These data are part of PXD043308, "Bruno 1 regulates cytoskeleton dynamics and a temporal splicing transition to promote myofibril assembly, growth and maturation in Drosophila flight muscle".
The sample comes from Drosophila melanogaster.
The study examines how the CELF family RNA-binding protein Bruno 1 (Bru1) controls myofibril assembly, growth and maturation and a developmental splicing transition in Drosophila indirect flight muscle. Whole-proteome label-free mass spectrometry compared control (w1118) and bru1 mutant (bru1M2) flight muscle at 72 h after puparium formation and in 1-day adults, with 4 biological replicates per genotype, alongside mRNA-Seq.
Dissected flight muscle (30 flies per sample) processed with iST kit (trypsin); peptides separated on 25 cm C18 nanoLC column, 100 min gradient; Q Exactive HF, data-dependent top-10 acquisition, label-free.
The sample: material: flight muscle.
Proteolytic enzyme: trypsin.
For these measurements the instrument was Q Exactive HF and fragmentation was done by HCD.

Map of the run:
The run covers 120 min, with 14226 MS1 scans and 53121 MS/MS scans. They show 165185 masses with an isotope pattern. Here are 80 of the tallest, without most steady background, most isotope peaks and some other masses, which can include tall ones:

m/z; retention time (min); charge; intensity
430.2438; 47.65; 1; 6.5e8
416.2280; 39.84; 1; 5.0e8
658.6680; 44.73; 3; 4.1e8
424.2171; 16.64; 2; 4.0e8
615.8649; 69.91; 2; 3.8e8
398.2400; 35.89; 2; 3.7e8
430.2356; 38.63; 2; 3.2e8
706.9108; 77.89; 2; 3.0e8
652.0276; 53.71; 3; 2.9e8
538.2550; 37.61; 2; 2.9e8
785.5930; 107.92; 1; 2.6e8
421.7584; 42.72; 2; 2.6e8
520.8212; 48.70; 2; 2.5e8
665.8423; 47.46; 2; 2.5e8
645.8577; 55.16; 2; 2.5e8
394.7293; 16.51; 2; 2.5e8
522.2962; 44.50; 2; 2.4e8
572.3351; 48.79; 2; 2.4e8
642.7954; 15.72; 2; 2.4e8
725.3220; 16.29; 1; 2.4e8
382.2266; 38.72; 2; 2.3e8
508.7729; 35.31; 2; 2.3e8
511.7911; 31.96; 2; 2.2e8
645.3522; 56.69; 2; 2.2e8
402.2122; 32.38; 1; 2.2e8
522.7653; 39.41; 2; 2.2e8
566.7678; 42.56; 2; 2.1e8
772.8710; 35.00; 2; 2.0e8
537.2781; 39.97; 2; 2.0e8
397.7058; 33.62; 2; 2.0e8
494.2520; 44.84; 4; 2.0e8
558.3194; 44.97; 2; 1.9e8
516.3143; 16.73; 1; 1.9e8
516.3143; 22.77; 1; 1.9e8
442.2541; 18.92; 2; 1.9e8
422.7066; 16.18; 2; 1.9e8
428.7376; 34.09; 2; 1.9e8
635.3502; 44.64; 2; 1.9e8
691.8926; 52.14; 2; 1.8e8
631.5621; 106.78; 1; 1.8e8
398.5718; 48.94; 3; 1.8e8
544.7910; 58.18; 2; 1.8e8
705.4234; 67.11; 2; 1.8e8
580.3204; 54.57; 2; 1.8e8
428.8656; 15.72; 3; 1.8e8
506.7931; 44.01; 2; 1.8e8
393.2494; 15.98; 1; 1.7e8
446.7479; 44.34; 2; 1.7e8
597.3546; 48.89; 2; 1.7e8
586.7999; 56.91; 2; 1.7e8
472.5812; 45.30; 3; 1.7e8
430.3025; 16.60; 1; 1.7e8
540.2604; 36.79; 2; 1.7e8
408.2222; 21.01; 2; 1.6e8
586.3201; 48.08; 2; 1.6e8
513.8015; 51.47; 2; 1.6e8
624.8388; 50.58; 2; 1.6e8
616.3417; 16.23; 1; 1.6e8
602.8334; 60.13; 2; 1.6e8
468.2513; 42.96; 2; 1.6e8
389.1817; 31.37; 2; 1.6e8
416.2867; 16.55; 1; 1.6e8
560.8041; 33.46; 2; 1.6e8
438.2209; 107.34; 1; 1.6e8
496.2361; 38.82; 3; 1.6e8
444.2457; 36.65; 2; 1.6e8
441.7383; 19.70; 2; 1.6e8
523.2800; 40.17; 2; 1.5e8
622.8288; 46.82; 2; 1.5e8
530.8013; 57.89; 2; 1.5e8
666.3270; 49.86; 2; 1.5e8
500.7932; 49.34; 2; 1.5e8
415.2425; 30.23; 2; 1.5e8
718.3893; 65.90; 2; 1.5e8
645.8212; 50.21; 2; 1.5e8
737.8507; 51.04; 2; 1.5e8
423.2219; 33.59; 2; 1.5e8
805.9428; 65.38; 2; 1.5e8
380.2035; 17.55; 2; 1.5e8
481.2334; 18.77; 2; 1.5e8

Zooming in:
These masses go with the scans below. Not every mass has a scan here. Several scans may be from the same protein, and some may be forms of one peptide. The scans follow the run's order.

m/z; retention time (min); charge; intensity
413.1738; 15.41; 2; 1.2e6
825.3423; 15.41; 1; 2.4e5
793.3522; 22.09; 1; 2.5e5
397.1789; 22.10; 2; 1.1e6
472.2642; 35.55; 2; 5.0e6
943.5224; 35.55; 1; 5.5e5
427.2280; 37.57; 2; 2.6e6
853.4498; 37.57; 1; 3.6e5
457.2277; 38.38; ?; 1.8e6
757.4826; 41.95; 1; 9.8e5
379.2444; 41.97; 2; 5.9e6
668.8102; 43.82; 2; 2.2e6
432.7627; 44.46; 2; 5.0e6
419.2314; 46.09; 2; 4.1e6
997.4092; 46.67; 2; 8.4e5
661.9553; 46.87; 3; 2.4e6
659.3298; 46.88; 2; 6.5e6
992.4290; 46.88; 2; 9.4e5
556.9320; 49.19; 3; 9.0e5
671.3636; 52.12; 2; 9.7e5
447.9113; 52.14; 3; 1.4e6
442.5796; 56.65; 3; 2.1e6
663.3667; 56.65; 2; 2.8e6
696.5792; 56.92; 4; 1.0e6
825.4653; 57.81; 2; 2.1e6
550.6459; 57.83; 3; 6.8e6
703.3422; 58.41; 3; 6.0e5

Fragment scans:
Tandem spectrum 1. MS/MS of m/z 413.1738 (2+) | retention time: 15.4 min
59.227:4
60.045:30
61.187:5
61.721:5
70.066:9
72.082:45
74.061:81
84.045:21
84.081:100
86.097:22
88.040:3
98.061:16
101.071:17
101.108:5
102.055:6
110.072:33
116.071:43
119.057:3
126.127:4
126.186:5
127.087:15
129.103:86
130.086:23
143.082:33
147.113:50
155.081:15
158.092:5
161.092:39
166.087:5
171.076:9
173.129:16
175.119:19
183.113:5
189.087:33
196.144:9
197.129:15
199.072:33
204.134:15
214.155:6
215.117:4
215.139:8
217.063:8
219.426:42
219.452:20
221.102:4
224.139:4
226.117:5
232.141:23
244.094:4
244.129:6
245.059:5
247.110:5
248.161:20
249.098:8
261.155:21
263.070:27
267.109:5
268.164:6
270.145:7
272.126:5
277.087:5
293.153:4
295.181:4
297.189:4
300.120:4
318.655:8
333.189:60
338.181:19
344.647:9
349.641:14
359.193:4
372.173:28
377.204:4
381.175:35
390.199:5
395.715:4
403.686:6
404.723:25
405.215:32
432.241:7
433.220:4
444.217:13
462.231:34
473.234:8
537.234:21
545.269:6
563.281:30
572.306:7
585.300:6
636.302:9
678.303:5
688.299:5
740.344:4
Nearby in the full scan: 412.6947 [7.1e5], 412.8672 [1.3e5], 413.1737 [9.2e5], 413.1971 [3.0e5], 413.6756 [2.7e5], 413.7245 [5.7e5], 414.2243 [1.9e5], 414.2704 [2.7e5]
Ion assignments: y1+ +R = 175.119 | y2+ +G = 232.141 | y3+ +T = 333.189 | y4+ +E = 462.231 | y5+ +T = 563.281 | y6+ +D = 678.303 | b2+ +M(ox)D = 263.070 | y1-NH3+ = 158.092 | y2-NH3+ = 215.117 | y4-H2O+ = 444.217 | y5-H2O+ = 545.269 | b2-CH4SO+ = 199.072 | b2-H2O+ = 245.059 | b3-CH4SO+ = 300.120 | precursor-CH4SO++ = 381.175 | Imm-T = 74.061 | Imm-E-H2O = 84.045 | Imm-D = 88.040 | Imm-E = 102.055
ID: M(ox)DTETGR
Estimated confidence: probable
Competing matches: none

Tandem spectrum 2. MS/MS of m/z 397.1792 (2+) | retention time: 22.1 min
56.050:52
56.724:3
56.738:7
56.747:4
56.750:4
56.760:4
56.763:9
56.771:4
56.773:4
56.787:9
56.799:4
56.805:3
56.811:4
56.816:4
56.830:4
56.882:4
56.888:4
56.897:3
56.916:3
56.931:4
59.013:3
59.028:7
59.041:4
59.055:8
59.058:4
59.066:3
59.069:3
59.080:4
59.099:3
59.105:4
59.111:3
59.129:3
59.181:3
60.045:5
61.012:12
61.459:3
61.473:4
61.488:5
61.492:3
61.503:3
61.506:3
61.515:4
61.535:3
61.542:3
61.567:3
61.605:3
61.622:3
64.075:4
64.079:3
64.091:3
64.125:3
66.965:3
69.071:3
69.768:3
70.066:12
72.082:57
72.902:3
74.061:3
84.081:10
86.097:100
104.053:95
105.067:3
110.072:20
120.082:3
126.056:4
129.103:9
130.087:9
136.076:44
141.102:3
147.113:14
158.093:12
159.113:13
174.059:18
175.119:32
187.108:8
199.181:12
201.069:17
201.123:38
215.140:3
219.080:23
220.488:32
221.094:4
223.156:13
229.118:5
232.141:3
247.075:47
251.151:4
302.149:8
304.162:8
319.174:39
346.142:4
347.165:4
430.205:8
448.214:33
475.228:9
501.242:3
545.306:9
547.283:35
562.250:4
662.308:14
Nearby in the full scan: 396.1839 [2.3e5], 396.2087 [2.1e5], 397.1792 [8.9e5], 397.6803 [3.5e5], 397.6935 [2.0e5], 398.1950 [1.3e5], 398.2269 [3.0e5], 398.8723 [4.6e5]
Ion assignments: y1+ +R = 175.119 | y2+ +G = 232.141 | y3+ +S = 319.174 | y4+ +E = 448.214 | y5+ +V = 547.283 | y6+ +D = 662.308 | b2+ +MD = 247.075 | b3+ +V = 346.142 | y1-NH3+ = 158.093 | y3-NH3+ = 302.149 | y4-H2O+ = 430.205 | a2+ = 219.080 | Imm-S = 60.045 | Imm-V = 72.082 | Imm-M = 104.053
ID: MDVESGR
Estimated confidence: secure
Competing matches: none

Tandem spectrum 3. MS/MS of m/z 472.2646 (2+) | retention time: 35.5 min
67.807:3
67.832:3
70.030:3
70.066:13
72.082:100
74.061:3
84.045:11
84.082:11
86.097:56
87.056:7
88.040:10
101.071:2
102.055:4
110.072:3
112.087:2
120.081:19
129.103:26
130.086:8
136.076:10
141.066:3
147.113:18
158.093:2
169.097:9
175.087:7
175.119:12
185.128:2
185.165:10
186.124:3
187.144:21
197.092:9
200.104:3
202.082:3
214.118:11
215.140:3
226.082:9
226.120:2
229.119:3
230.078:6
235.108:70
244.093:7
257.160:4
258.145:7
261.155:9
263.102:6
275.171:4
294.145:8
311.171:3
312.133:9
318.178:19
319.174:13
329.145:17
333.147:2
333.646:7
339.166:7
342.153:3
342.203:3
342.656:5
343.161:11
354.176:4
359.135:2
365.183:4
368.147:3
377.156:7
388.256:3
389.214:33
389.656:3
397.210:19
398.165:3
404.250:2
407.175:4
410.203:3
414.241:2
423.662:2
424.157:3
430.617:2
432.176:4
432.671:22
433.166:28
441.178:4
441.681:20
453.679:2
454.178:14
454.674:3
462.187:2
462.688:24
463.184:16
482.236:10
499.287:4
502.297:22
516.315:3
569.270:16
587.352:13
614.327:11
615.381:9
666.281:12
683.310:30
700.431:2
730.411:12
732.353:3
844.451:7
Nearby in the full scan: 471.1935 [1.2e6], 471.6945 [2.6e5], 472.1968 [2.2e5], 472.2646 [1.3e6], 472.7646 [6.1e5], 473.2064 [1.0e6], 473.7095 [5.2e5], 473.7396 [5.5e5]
Ion assignments: y1+ +K = 147.113 | y2+ +N = 261.155 | y3+ +G = 318.178 | y4+ +A = 389.214 | y5+ +I = 502.297 | y6+ +L = 615.381 | y7+ +D = 730.411 | y8+ +N = 844.451 | b2+ +VN = 214.118 | b3+ +D = 329.145 | y1-H2O+ = 129.103 | y1-NH3+ = 130.086 | b2-NH3+ = 197.092 | a2+ = 186.124 | int. DLI = 342.203 | int. NDL = 343.161 | Imm-V = 72.082 | Imm-K-NH3 = 84.082 | Imm-L/I = 86.097 | Imm-N = 87.056 | Imm-D = 88.040
ID: VNDLIAGNK
Estimated confidence: secure
Competing matches: none
Apparently also in the isolation window: DFNSYGSR, 2+, precursor 473.21. Ions: y1+ = 175.119 | b2+ = 263.102 | y3+ = 319.174 | y4+ = 482.236 | y5+ = 569.270 | y6+ = 683.310

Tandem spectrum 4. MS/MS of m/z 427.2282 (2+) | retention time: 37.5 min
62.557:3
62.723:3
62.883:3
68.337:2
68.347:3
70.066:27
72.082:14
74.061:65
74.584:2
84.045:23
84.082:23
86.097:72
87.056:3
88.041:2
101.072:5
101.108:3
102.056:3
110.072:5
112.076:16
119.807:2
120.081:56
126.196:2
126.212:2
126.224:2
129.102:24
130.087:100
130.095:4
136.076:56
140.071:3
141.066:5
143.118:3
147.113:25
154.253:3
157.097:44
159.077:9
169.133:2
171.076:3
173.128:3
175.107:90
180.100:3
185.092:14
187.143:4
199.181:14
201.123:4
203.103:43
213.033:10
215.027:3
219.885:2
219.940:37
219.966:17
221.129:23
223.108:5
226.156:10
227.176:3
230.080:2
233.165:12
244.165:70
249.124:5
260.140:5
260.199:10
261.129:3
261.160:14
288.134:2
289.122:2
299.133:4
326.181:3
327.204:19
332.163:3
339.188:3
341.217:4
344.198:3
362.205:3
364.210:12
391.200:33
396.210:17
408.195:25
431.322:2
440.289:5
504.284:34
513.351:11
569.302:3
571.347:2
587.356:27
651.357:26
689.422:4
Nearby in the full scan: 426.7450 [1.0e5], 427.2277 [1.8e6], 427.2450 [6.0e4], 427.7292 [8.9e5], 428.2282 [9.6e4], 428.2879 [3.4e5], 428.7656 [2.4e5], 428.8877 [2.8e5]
Ion assignments: y1+ +K = 147.113 | y2+ +P = 244.165 | y3+ +M(ox) = 391.200 | y4+ +I = 504.284 | y5+ +F = 651.357 | y5++ = 326.181 | b2+ +TT = 203.103 | y1-H2O+ = 129.102 | y1-NH3+ = 130.087 | y2-H2O+ = 226.156 | y3-CH4SO+ = 327.204 | y4-CH4SO+ = 440.289 | y5-CH4SO+ = 587.356 | b2-H2O+ = 185.092 | b3-H2O+ = 332.163 | a1+ = 74.061 | a2+ = 175.107 | int. TF-CO = 221.129 | int. FI-CO = 233.165 | int. TF = 249.124 | int. FI = 261.160 | int. TFI-H2O = 344.198 | int. TFI = 362.205 | int. FIM(ox) = 408.195 | Imm-P = 70.066 | Imm-K-NH3 = 84.082 | Imm-L/I = 86.097 | Imm-K = 101.108 | Imm-F = 120.081
ID: TTFIM(ox)PK
Estimated confidence: secure
Competing matches: none

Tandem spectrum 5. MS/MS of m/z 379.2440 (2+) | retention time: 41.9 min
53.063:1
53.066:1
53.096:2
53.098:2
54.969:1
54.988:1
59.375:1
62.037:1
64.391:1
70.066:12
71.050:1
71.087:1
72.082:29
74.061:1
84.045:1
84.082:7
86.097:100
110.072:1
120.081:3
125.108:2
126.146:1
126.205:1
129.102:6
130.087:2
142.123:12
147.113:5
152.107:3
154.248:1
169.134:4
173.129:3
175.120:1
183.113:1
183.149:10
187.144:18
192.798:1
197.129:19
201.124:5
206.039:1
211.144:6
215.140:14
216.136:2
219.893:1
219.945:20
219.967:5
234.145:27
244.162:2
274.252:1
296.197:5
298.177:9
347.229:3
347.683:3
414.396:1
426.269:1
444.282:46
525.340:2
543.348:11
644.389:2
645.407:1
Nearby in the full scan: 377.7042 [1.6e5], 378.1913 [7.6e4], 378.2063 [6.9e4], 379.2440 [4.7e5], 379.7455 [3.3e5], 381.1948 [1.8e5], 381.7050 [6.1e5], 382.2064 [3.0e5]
Ion assignments: y1+ +K = 147.113 | y2+ +S = 234.145 | y3+ +I = 347.229 | y4+ +P = 444.282 | y5+ +V = 543.348 | b2+ +LT = 215.140 | y1-H2O+ = 129.102 | y1-NH3+ = 130.087 | y2-H2O+ = 216.136 | y4-H2O+ = 426.269 | y5-H2O+ = 525.340 | b2-H2O+ = 197.129 | b3-H2O+ = 296.197 | a2+ = 187.144 | int. TV-CO = 173.129 | int. TV-H2O = 183.113 | int. PI-CO = 183.149 | int. TV = 201.124 | int. PI = 211.144 | int. TVP = 298.177 | Imm-P = 70.066 | Imm-V = 72.082 | Imm-T = 74.061 | Imm-K-NH3 = 84.082 | Imm-L/I = 86.097
ID: LTVPISK
Estimated confidence: secure
Competing matches: none

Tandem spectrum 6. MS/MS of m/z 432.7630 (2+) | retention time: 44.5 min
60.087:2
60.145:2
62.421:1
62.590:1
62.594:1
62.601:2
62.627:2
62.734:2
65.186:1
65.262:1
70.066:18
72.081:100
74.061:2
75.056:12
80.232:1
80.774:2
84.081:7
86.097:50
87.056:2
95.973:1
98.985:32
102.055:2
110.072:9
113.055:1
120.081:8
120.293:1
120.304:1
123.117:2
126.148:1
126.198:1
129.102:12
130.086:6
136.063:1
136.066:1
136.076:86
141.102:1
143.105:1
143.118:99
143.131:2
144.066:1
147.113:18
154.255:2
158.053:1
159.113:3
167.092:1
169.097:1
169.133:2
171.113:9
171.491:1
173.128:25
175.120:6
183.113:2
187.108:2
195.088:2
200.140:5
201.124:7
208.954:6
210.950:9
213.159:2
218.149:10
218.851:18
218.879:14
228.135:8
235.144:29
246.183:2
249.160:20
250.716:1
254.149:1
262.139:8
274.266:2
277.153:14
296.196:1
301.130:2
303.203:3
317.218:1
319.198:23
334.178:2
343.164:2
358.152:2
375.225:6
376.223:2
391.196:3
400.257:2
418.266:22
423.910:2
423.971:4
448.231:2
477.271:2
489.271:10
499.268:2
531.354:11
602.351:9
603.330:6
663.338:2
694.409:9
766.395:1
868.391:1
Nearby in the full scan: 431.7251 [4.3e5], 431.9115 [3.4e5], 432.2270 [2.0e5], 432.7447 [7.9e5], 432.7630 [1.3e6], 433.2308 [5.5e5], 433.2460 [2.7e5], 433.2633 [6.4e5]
Ion assignments: y1+ +K = 147.113 | y2+ +A = 218.149 | y3+ +T = 319.198 | y4+ +V = 418.266 | y5+ +I = 531.354 | y6+ +Y = 694.409 | b2+ +GI = 171.113 | b3+ +Y = 334.178 | y1-H2O+ = 129.102 | y1-NH3+ = 130.086 | y2-H2O+ = 200.140 | y2-NH3+ = 201.124 | y4-H2O+ = 400.257 | a2+ = 143.118 | int. IV = 213.159 | int. IY-CO = 249.160 | int. IY = 277.153 | int. YIV = 376.223 | int. YIVT = 477.271 | Imm-V = 72.081 | Imm-T = 74.061 | Imm-K-NH3 = 84.081 | Imm-L/I = 86.097 | Imm-Y = 136.076
ID: GIYIVTAK
Estimated confidence: secure
Competing matches: none

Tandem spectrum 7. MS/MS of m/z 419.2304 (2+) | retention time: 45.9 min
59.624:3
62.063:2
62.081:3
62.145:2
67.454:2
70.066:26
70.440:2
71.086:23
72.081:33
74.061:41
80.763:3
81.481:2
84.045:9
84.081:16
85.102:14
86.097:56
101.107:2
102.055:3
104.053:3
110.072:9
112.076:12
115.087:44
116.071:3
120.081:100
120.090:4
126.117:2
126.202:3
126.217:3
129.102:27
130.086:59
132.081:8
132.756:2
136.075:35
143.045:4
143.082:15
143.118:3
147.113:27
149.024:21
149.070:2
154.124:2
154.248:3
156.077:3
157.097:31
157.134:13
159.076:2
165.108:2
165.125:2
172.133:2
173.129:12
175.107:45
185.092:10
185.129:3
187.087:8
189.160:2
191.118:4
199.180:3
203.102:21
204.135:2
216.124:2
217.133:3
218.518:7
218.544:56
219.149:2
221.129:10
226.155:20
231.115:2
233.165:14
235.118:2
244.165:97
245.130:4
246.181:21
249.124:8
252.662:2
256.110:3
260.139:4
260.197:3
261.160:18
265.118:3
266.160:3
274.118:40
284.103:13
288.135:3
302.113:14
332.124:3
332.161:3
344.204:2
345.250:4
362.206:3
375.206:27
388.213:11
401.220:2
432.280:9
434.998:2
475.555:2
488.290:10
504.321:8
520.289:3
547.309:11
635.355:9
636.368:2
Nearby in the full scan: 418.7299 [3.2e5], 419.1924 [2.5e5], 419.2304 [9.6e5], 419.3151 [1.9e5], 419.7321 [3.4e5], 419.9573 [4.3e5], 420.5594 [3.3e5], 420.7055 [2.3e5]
Compared with scan 4, the neutral mass is about 16.00 Da lighter. Recurring here: scan 4's b2+, y1+ and y2+. Moved by the same mass: scan 4's y3+ to 375.206, y4+ to 488.290, y5+ to 635.355.
Ion assignments: y1+ +K = 147.113 | y2+ +P = 244.165 | y3+ +M = 375.206 | y4+ +I = 488.290 | y5+ +F = 635.355 | b2+ +TT = 203.102 | y1-H2O+ = 129.102 | y1-NH3+ = 130.086 | y2-H2O+ = 226.155 | b2-H2O+ = 185.092 | b3-H2O+ = 332.161 | a1+ = 74.061 | a2+ = 175.107 | int. TF-CO = 221.129 | int. TF-H2O = 231.115 | int. FI-CO = 233.165 | int. IM = 245.130 | int. TF = 249.124 | int. FI = 261.160 | int. TFI = 362.206 | Imm-P = 70.066 | Imm-K-NH3 = 84.081 | Imm-L/I = 86.097 | Imm-K = 101.107 | Imm-M = 104.053 | Imm-F = 120.081
ID: TTFIMPK
Estimated confidence: secure
Competing matches: none

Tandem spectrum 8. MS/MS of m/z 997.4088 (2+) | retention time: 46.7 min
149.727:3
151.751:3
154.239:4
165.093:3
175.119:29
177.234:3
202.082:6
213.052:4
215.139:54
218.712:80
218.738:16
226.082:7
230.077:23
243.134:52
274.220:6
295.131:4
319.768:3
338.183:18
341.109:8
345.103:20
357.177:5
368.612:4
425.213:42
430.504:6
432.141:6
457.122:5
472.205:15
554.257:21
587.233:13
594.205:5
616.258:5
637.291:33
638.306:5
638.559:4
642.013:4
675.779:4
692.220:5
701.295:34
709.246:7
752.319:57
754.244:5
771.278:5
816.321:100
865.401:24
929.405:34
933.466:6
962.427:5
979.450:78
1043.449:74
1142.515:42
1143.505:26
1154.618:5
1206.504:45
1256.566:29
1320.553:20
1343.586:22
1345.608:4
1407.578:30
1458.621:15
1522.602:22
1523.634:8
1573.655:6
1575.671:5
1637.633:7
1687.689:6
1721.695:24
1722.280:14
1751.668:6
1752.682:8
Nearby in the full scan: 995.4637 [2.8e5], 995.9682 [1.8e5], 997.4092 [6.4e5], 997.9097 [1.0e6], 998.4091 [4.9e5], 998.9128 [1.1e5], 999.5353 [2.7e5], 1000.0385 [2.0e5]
Ion assignments: y1+ +R = 175.119 | y2+ +Y = 338.183 | y3+ +S = 425.213 | y4+ +E = 554.257 | y5+ +M(ox) = 701.295 | y6+ +D = 816.321 | y7+ +I = 929.405 | y8+ +N = 1043.449 | y9+ +Y = 1206.504 | y10+ +N = 1320.553 | y11+ +S = 1407.578 | y12+ +D = 1522.602 | y13+ +D = 1637.633 | y14+ +N = 1751.668 | b2+ +LE = 243.134 | b3+ +N = 357.177 | b4+ +D = 472.205 | b5+ +D = 587.233 | y5-CH4SO+ = 637.291 | y6-CH4SO+ = 752.319 | y7-CH4SO+ = 865.401 | y8-CH4SO+ = 979.450 | y9-CH4SO+ = 1142.515 | y11-CH4SO+ = 1343.586 | y12-CH4SO+ = 1458.621 | y14-CH4SO+ = 1687.689 | b7-NH3+ = 771.278 | a2+ = 215.139 | int. SN = 202.082 | int. ND = 230.077 | int. NDD = 345.103 | y14+ iso1 = 1752.682
ID: LENDDSNYNIDM(ox)ESYR
Estimated confidence: secure
Competing matches: none

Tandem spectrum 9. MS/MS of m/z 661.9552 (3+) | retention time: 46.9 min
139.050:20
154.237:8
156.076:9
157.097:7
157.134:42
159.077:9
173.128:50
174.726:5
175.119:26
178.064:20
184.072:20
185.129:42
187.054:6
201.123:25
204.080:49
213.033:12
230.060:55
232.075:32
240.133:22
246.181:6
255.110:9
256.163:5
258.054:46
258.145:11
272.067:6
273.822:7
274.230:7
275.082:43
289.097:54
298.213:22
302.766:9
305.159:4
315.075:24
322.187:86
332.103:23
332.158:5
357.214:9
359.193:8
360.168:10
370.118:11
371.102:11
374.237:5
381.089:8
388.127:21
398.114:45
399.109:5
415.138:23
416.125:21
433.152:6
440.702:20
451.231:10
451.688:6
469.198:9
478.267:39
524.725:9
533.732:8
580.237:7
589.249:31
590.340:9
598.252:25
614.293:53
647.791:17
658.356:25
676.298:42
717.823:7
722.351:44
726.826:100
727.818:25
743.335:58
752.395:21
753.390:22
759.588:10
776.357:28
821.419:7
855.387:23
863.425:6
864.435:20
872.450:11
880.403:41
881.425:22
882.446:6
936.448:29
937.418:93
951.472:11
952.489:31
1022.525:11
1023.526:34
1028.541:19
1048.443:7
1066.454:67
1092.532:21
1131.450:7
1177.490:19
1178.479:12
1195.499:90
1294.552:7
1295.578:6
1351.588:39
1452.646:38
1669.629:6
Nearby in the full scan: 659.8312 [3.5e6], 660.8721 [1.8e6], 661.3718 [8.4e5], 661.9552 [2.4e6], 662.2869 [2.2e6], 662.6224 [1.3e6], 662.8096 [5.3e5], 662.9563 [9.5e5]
Ion assignments: y1+ +R = 175.119 | y2+ +F = 322.187 | y3+ +E = 451.231 | y4+ +Y = 614.293 | y5+ +E = 743.335 | y6+ +H = 880.403 | y6++ = 440.702 | y7+ +G = 937.418 | y8+ +E = 1066.454 | y8++ = 533.732 | y9+ +E = 1195.499 | y9++ = 598.252 | y10+ +V = 1294.552 | y10++ = 647.791 | y11+ +G = 1351.588 | y11++ = 676.298 | y12+ +T = 1452.646 | y12++ = 726.826 | y13++ +V = 776.357 | y15++ +GT = 855.387 | b2+ +C(cam)N = 275.082 | b3+ +G = 332.103 | b4+ +T = 433.152 | y2-NH3+ = 305.159 | y8-H2O+ = 1048.443 | y8-H2O++ = 524.725 | y9-H2O+ = 1177.490 | y9-NH3+ = 1178.479 | y9-H2O++ = 589.249 | y12-H2O++ = 717.823 | b2-NH3+ = 258.054 | b3-NH3+ = 315.075 | b4-H2O+ = 415.138 | b4-NH3+ = 416.125 | int. GV = 157.097 | int. GT = 159.077 | int. TV-CO = 173.128 | int. TV = 201.123 | int. GTV-H2O = 240.133 | int. GTV = 258.145 | int. VTGV = 357.214 | int. GTVT = 359.193
ID: C(cam)NGTVTGVEEGHEYEFR
Estimated confidence: secure
Competing matches: none
Apparently also in the isolation window: ALIAAQYSGAQVK, 2+, precursor 660.37. Ions: b2+ = 185.129 | y2+ = 246.181 | b3+ = 298.213 | y3+ = 374.237 | y7+ = 752.395 | y10+ = 1022.525

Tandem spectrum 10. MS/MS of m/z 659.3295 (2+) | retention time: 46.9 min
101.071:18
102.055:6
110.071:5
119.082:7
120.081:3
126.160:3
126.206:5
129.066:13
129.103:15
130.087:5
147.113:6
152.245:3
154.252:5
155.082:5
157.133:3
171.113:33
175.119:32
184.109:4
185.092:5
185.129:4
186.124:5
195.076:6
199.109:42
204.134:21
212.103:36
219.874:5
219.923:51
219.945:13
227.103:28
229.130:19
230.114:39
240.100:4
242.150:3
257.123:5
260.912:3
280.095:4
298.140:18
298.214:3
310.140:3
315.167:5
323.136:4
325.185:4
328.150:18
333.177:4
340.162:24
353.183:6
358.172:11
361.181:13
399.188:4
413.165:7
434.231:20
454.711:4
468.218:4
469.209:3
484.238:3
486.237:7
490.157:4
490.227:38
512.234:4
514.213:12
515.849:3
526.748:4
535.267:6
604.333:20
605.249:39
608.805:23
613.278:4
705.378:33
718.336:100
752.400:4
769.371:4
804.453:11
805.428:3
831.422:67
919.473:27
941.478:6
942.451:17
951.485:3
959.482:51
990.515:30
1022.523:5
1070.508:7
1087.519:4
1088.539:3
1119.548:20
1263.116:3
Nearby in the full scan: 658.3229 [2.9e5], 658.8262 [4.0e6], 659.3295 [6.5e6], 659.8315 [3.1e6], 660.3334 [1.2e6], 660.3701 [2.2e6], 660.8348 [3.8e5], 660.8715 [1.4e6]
Ion assignments: y1+ +K = 147.113 | y2+ +G = 204.134 | y3+ +E = 333.177 | y4+ +T = 434.231 | y6+ +GL = 604.333 | y7+ +T = 705.378 | y8+ +V = 804.453 | y9+ +D = 919.473 | y10+ +A = 990.515 | y11+ +E = 1119.548 | y12++ +P = 608.805 | b2+ +TP = 199.109 | b3+ +E = 328.150 | b4+ +A = 399.188 | b5+ +D = 514.213 | b6+ +V = 613.278 | y1-H2O+ = 129.103 | y1-NH3+ = 130.087 | y2-H2O+ = 186.124 | y3-H2O+ = 315.167 | b3-H2O+ = 310.140 | a2+ = 171.113 | int. PEA = 298.140 | int. PEAD = 413.165 | int. PEADV = 512.234 | Imm-E = 102.055
ID: TPEADVTGLTEGK
Estimated confidence: secure
Competing matches: none

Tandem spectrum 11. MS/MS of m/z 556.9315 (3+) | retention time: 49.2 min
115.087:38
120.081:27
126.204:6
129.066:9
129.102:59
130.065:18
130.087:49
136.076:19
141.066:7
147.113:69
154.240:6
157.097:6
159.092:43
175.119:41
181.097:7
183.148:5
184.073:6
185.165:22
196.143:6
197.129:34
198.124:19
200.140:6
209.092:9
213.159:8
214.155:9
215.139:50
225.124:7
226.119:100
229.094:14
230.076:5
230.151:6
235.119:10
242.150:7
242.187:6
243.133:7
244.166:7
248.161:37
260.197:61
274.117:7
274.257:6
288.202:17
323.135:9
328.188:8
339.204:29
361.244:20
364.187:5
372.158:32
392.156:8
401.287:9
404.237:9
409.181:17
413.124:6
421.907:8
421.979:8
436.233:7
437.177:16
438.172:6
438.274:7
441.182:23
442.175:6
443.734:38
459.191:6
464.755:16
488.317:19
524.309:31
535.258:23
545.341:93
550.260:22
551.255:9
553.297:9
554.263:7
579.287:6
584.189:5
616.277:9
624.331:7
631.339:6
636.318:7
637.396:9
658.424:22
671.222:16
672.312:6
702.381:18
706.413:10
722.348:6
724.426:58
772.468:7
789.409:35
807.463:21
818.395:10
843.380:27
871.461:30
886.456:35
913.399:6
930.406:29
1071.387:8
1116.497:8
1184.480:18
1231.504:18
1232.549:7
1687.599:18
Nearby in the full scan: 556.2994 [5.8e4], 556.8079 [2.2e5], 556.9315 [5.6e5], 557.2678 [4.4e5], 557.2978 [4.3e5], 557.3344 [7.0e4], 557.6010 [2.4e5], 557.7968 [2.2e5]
Ion assignments: y1+ +K = 147.113 | y2+ +L = 260.197 | y4+ +C(cam)D = 535.258 | y5+ +H = 672.312 | y7+ +GN = 843.380 | y8+ +S = 930.406 | y9+ +W = 1116.497 | y10+ +D = 1231.504 | y12++ +IV = 722.348 | b2+ +PQ = 226.119 | b3+ +I = 339.204 | b4+ +V = 438.274 | b5+ +D = 553.297 | y1-H2O+ = 129.102 | y1-NH3+ = 130.087 | y2-H2O+ = 242.187 | y8-NH3+ = 913.399 | b2-NH3+ = 209.092 | a2+ = 198.124 | precursor-NH3+++ = 551.255 | int. IVD = 328.188 | int. HC(cam)D = 413.124 | Imm-W = 159.092
ID: PQIVDWSGNHC(cam)DLK
Estimated confidence: secure
Competing matches: none

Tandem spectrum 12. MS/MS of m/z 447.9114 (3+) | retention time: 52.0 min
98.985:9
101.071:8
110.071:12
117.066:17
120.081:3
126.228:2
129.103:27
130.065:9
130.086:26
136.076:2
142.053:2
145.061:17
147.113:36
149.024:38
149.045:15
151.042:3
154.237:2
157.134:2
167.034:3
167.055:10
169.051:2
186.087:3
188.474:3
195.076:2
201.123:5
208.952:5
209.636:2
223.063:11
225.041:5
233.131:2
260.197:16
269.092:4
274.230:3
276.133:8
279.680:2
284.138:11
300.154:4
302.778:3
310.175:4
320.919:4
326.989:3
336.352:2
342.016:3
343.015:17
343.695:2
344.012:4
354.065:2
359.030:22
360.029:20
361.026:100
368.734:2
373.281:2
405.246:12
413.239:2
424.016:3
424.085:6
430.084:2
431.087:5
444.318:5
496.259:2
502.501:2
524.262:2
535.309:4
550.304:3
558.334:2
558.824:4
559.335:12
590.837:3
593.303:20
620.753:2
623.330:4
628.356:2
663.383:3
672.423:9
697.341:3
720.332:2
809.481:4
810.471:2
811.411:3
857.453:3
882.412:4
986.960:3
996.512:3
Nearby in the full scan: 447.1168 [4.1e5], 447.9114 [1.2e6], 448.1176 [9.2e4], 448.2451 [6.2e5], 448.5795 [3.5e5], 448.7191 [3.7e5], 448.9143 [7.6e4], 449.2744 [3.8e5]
Ion assignments: y1+ +K = 147.113 | y2+ +I = 260.197 | y3+ +L = 373.281 | y4+ +A = 444.318 | y6+ +ID = 672.423 | y7+ +H = 809.481 | y7++ = 405.246 | y9++ +M(ox)L = 535.309 | b2+ +SG = 145.061 | y1-H2O+ = 129.103 | y1-NH3+ = 130.086 | a2+ = 117.066 | int. IDA = 300.154 | int. IDAL = 413.239 | Imm-Q = 101.071 | Imm-H = 110.071
ID: SGQM(ox)LHIDALIK
Estimated confidence: secure
Competing matches: none

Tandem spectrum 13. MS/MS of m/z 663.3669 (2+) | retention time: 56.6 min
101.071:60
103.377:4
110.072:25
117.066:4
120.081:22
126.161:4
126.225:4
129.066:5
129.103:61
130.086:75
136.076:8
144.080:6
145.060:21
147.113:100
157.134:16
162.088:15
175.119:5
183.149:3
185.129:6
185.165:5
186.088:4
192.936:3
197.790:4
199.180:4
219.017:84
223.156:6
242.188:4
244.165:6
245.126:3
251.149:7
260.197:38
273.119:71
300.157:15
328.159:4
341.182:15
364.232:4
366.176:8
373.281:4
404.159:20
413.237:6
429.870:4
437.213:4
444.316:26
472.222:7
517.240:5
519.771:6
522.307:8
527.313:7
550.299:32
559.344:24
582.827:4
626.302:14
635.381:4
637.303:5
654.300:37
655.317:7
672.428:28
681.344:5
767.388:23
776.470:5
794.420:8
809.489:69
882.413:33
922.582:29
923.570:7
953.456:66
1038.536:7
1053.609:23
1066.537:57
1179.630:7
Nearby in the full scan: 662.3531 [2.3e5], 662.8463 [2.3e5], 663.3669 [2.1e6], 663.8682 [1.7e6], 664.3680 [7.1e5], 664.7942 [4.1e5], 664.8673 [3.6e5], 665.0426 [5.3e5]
Relative to scan 12, this peptide measures about 15.99 Da lighter. The peaks in common include that scan's b2+, y1+, y2+, y3+, y4+, y6+ and y7+. Moved by the same mass, divided by the ion's charge: that scan's y9++ to 527.313.
Ion assignments: y1+ +K = 147.113 | y2+ +I = 260.197 | y3+ +L = 373.281 | y4+ +A = 444.316 | y5+ +D = 559.344 | y6+ +I = 672.428 | y7+ +H = 809.489 | y8+ +L = 922.582 | y9+ +M = 1053.609 | y9++ = 527.313 | b2+ +SG = 145.060 | b3+ +Q = 273.119 | b4+ +M = 404.159 | b5+ +L = 517.240 | b6+ +H = 654.300 | b7+ +I = 767.388 | b8+ +D = 882.413 | b9+ +A = 953.456 | b10+ +L = 1066.537 | b11+ +I = 1179.630 | y1-H2O+ = 129.103 | y1-NH3+ = 130.086 | y2-H2O+ = 242.188 | y10-NH3++ = 582.827 | a2+ = 117.066 | a3+ = 245.126 | a10+ = 1038.536 | int. AL-CO = 157.134 | int. AL = 185.129 | int. GQ = 186.088 | int. LH-CO = 223.156 | int. LH = 251.149 | int. IDA = 300.157 | int. LHI = 364.232 | int. HID = 366.176 | int. IDAL = 413.237 | int. HIDA = 437.213 | Imm-Q = 101.071 | Imm-H = 110.072
ID: SGQMLHIDALIK
Estimated confidence: secure
Competing matches: none

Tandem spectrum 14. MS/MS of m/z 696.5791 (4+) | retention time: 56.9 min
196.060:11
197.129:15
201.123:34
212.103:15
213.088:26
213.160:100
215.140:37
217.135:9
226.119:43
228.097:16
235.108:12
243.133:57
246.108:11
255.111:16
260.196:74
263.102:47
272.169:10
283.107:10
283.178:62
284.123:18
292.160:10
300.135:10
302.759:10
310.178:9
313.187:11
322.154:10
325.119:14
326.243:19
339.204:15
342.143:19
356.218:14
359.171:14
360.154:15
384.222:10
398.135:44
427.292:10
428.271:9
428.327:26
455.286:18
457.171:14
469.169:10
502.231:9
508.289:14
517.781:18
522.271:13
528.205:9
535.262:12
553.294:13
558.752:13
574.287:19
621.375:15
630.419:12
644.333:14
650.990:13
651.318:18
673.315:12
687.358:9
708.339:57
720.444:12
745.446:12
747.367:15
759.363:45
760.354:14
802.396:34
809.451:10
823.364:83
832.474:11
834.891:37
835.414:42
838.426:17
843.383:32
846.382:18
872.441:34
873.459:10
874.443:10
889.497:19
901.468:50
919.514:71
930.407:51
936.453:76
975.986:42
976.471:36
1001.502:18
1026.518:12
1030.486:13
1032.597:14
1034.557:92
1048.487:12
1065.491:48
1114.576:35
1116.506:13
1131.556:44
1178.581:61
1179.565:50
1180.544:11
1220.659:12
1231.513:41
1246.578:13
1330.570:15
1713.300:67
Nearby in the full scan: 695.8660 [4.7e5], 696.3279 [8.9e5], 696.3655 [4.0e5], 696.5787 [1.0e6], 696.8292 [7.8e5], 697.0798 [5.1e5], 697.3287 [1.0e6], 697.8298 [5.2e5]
Ion assignments: y2+ +LK = 260.196 | y4+ +C(cam)D = 535.262 | y7+ +GNH = 843.383 | y8+ +S = 930.407 | y9+ +W = 1116.506 | y9++ = 558.752 | y10+ +D = 1231.513 | y11+ +V = 1330.570 | y14++ +PQI = 834.891 | y17++ +PGK = 975.986 | y17+++ = 650.990 | y18++ +T = 1026.518 | b2+ +NP = 212.103 | b3+ +F = 359.171 | b3-NH3+ = 342.143 | b4-NH3+ = 457.171 | b5-NH3+ = 528.205
ID: NPFDAADTPGKPQIVDWSGNHC(cam)DLK with an M+1 precursor
Estimated confidence: probable
Competing matches: none

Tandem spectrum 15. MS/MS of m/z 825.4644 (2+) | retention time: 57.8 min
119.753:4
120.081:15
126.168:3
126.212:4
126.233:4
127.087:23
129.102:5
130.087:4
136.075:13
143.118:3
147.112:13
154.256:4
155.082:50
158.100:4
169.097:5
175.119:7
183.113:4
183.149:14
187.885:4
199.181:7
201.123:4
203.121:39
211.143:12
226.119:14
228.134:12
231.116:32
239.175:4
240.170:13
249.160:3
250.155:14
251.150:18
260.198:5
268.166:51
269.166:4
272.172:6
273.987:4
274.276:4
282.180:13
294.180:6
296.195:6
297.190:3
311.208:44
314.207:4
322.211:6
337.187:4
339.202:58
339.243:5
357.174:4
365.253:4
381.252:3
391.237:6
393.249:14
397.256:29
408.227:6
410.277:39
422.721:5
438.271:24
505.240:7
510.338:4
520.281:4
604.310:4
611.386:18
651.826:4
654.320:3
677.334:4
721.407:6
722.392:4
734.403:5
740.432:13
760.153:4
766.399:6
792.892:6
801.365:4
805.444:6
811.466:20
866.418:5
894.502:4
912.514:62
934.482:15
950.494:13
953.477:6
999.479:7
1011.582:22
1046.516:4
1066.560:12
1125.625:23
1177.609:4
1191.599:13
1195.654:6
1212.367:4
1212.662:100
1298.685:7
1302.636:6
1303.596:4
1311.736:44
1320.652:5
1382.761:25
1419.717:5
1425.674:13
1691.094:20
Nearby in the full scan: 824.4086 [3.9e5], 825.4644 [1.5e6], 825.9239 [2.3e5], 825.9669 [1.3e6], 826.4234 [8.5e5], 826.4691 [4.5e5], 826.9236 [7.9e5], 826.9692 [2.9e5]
Ion assignments: y1+ +K = 147.112 | y2+ +L = 260.198 | y3+ +H = 397.256 | y4+ +L = 510.338 | y5+ +T = 611.386 | y6+ +E = 740.432 | y7+ +A = 811.466 | y8+ +T = 912.514 | y9+ +V = 1011.582 | y10+ +N = 1125.625 | y11+ +S = 1212.662 | y12+ +V = 1311.736 | y13+ +A = 1382.761 | b2+ +GP = 155.082 | b3+ +L = 268.166 | b4+ +A = 339.202 | b5+ +V = 438.271 | y1-H2O+ = 129.102 | y1-NH3+ = 130.087 | y8-H2O+ = 894.502 | b3-H2O+ = 250.155 | a2+ = 127.087 | a3+ = 240.170 | a4+ = 311.208 | a5+ = 410.277 | int. VT-H2O = 183.113 | int. PL-CO = 183.149 | int. VT = 201.123 | int. PL = 211.143 | int. LH = 251.150 | int. PLA = 282.180 | int. PLAV = 381.252
ID: GPLAVSNVTAETLHLK
Estimated confidence: secure
Competing matches: none

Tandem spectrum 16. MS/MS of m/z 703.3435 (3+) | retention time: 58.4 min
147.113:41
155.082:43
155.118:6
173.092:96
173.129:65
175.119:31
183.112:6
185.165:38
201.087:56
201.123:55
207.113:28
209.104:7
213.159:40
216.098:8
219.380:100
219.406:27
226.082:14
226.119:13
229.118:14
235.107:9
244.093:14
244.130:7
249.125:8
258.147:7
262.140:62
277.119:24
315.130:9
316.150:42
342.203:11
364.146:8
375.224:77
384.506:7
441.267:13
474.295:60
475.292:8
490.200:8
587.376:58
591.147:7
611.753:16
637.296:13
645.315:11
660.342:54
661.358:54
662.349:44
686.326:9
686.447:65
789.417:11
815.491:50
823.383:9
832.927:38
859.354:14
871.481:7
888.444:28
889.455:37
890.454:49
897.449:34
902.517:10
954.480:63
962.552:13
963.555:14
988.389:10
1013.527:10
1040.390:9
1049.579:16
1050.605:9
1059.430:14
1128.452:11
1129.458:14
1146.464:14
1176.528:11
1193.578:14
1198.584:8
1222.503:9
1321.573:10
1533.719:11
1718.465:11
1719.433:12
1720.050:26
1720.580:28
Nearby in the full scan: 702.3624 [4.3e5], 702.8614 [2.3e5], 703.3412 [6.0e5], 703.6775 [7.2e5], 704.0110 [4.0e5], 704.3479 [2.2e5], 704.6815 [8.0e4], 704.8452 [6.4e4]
Ion assignments: y1+ +K = 147.113 | y2+ +D = 262.140 | y3+ +L = 375.224 | y4+ +V = 474.295 | y5+ +I = 587.376 | y6+ +V = 686.447 | y7+ +E = 815.491 | y8+ +F = 962.552 | y9+ +S = 1049.579 | y14++ = 789.417 | y15++ +S = 832.927 | y16++ +E = 897.449 | y17++ +N = 954.480 | b2+ +AE = 201.087 | b3+ +N = 315.130 | b8+ = 859.354 | b9+ +E = 988.389 | b10+ +A = 1059.430 | b11+ +S = 1146.464 | y2-H2O+ = 244.130 | y16-H2O++ = 888.444 | b11-H2O+ = 1128.452 | a2+ = 173.092 | int. VI-CO = 185.165 | int. EV-CO = 201.123 | int. SF-CO = 207.113 | int. VI = 213.159 | int. EN-CO = 216.098 | int. EN-H2O = 226.082 | int. EV = 229.118 | int. SF = 235.107 | int. EN = 244.093 | int. FE-CO = 249.125 | int. FE = 277.119 | int. EVI = 342.203 | y8+ iso1 = 963.555 | b11-H2O+ iso1 = 1129.458
ID: AENESGRDEASFEVIVLDK
Estimated confidence: secure
Competing matches: none

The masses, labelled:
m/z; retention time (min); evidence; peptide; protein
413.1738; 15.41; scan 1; M(ox)DTETGR; Bent, isoform I (L0MN91)
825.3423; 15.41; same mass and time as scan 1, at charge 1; M(ox)DTETGR; Bent, isoform I (L0MN91)
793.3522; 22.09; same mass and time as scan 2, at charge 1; MDVESGR; Bent, isoform I (L0MN91)
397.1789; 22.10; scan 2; MDVESGR; Bent, isoform I (L0MN91)
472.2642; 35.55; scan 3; VNDLIAGNK; Bent, isoform I (L0MN91)
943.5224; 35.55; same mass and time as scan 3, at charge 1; VNDLIAGNK; Bent, isoform I (L0MN91)
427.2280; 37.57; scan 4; TTFIM(ox)PK; Bent, isoform I (L0MN91)
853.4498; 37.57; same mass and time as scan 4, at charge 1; TTFIM(ox)PK; Bent, isoform I (L0MN91)
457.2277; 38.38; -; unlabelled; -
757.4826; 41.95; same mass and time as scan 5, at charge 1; LTVPISK; Bent, isoform I (L0MN91)
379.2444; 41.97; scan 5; LTVPISK; Bent, isoform I (L0MN91)
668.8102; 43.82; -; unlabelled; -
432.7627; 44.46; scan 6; GIYIVTAK; Bent, isoform I (L0MN91)
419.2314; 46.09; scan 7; TTFIMPK; Bent, isoform I (L0MN91)
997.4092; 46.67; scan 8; LENDDSNYNIDM(ox)ESYR; Bent, isoform I (L0MN91)
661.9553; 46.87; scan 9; C(cam)NGTVTGVEEGHEYEFR; Bent, isoform I (L0MN91)
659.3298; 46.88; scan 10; TPEADVTGLTEGK; Bent, isoform I (L0MN91)
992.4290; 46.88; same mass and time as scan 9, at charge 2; C(cam)NGTVTGVEEGHEYEFR; Bent, isoform I (L0MN91)
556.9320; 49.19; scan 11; PQIVDWSGNHC(cam)DLK; Bent, isoform I (L0MN91)
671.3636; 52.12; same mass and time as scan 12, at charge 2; SGQM(ox)LHIDALIK; Bent, isoform I (L0MN91)
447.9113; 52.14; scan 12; SGQM(ox)LHIDALIK; Bent, isoform I (L0MN91)
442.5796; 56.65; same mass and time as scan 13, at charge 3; SGQMLHIDALIK; Bent, isoform I (L0MN91)
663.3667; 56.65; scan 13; SGQMLHIDALIK; Bent, isoform I (L0MN91)
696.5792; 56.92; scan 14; NPFDAADTPGKPQIVDWSGNHC(cam)DLK with an M+1 precursor; Bent, isoform I (L0MN91)
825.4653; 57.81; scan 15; GPLAVSNVTAETLHLK; Bent, isoform I (L0MN91)
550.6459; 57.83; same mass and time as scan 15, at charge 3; GPLAVSNVTAETLHLK; Bent, isoform I (L0MN91)
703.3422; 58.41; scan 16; AENESGRDEASFEVIVLDK; Bent, isoform I (L0MN91)

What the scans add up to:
- Scans 1, 2, 3, 4, 5, 6, 7, 8, 9, 10, 11, 12, 13, 14, 15 and 16: 14 peptides of Bent, isoform I (bt, L0MN91). These scans cover residues 3684-3700, 3742-3753, 3784-3790, 3797-3804, 3827-3842, 3862-3868, 3877-3889, 3917-3941, 3983-3991, 4064-4079, 4082-4088, 4099-4117 and 4158-4164 of its 8866 residues.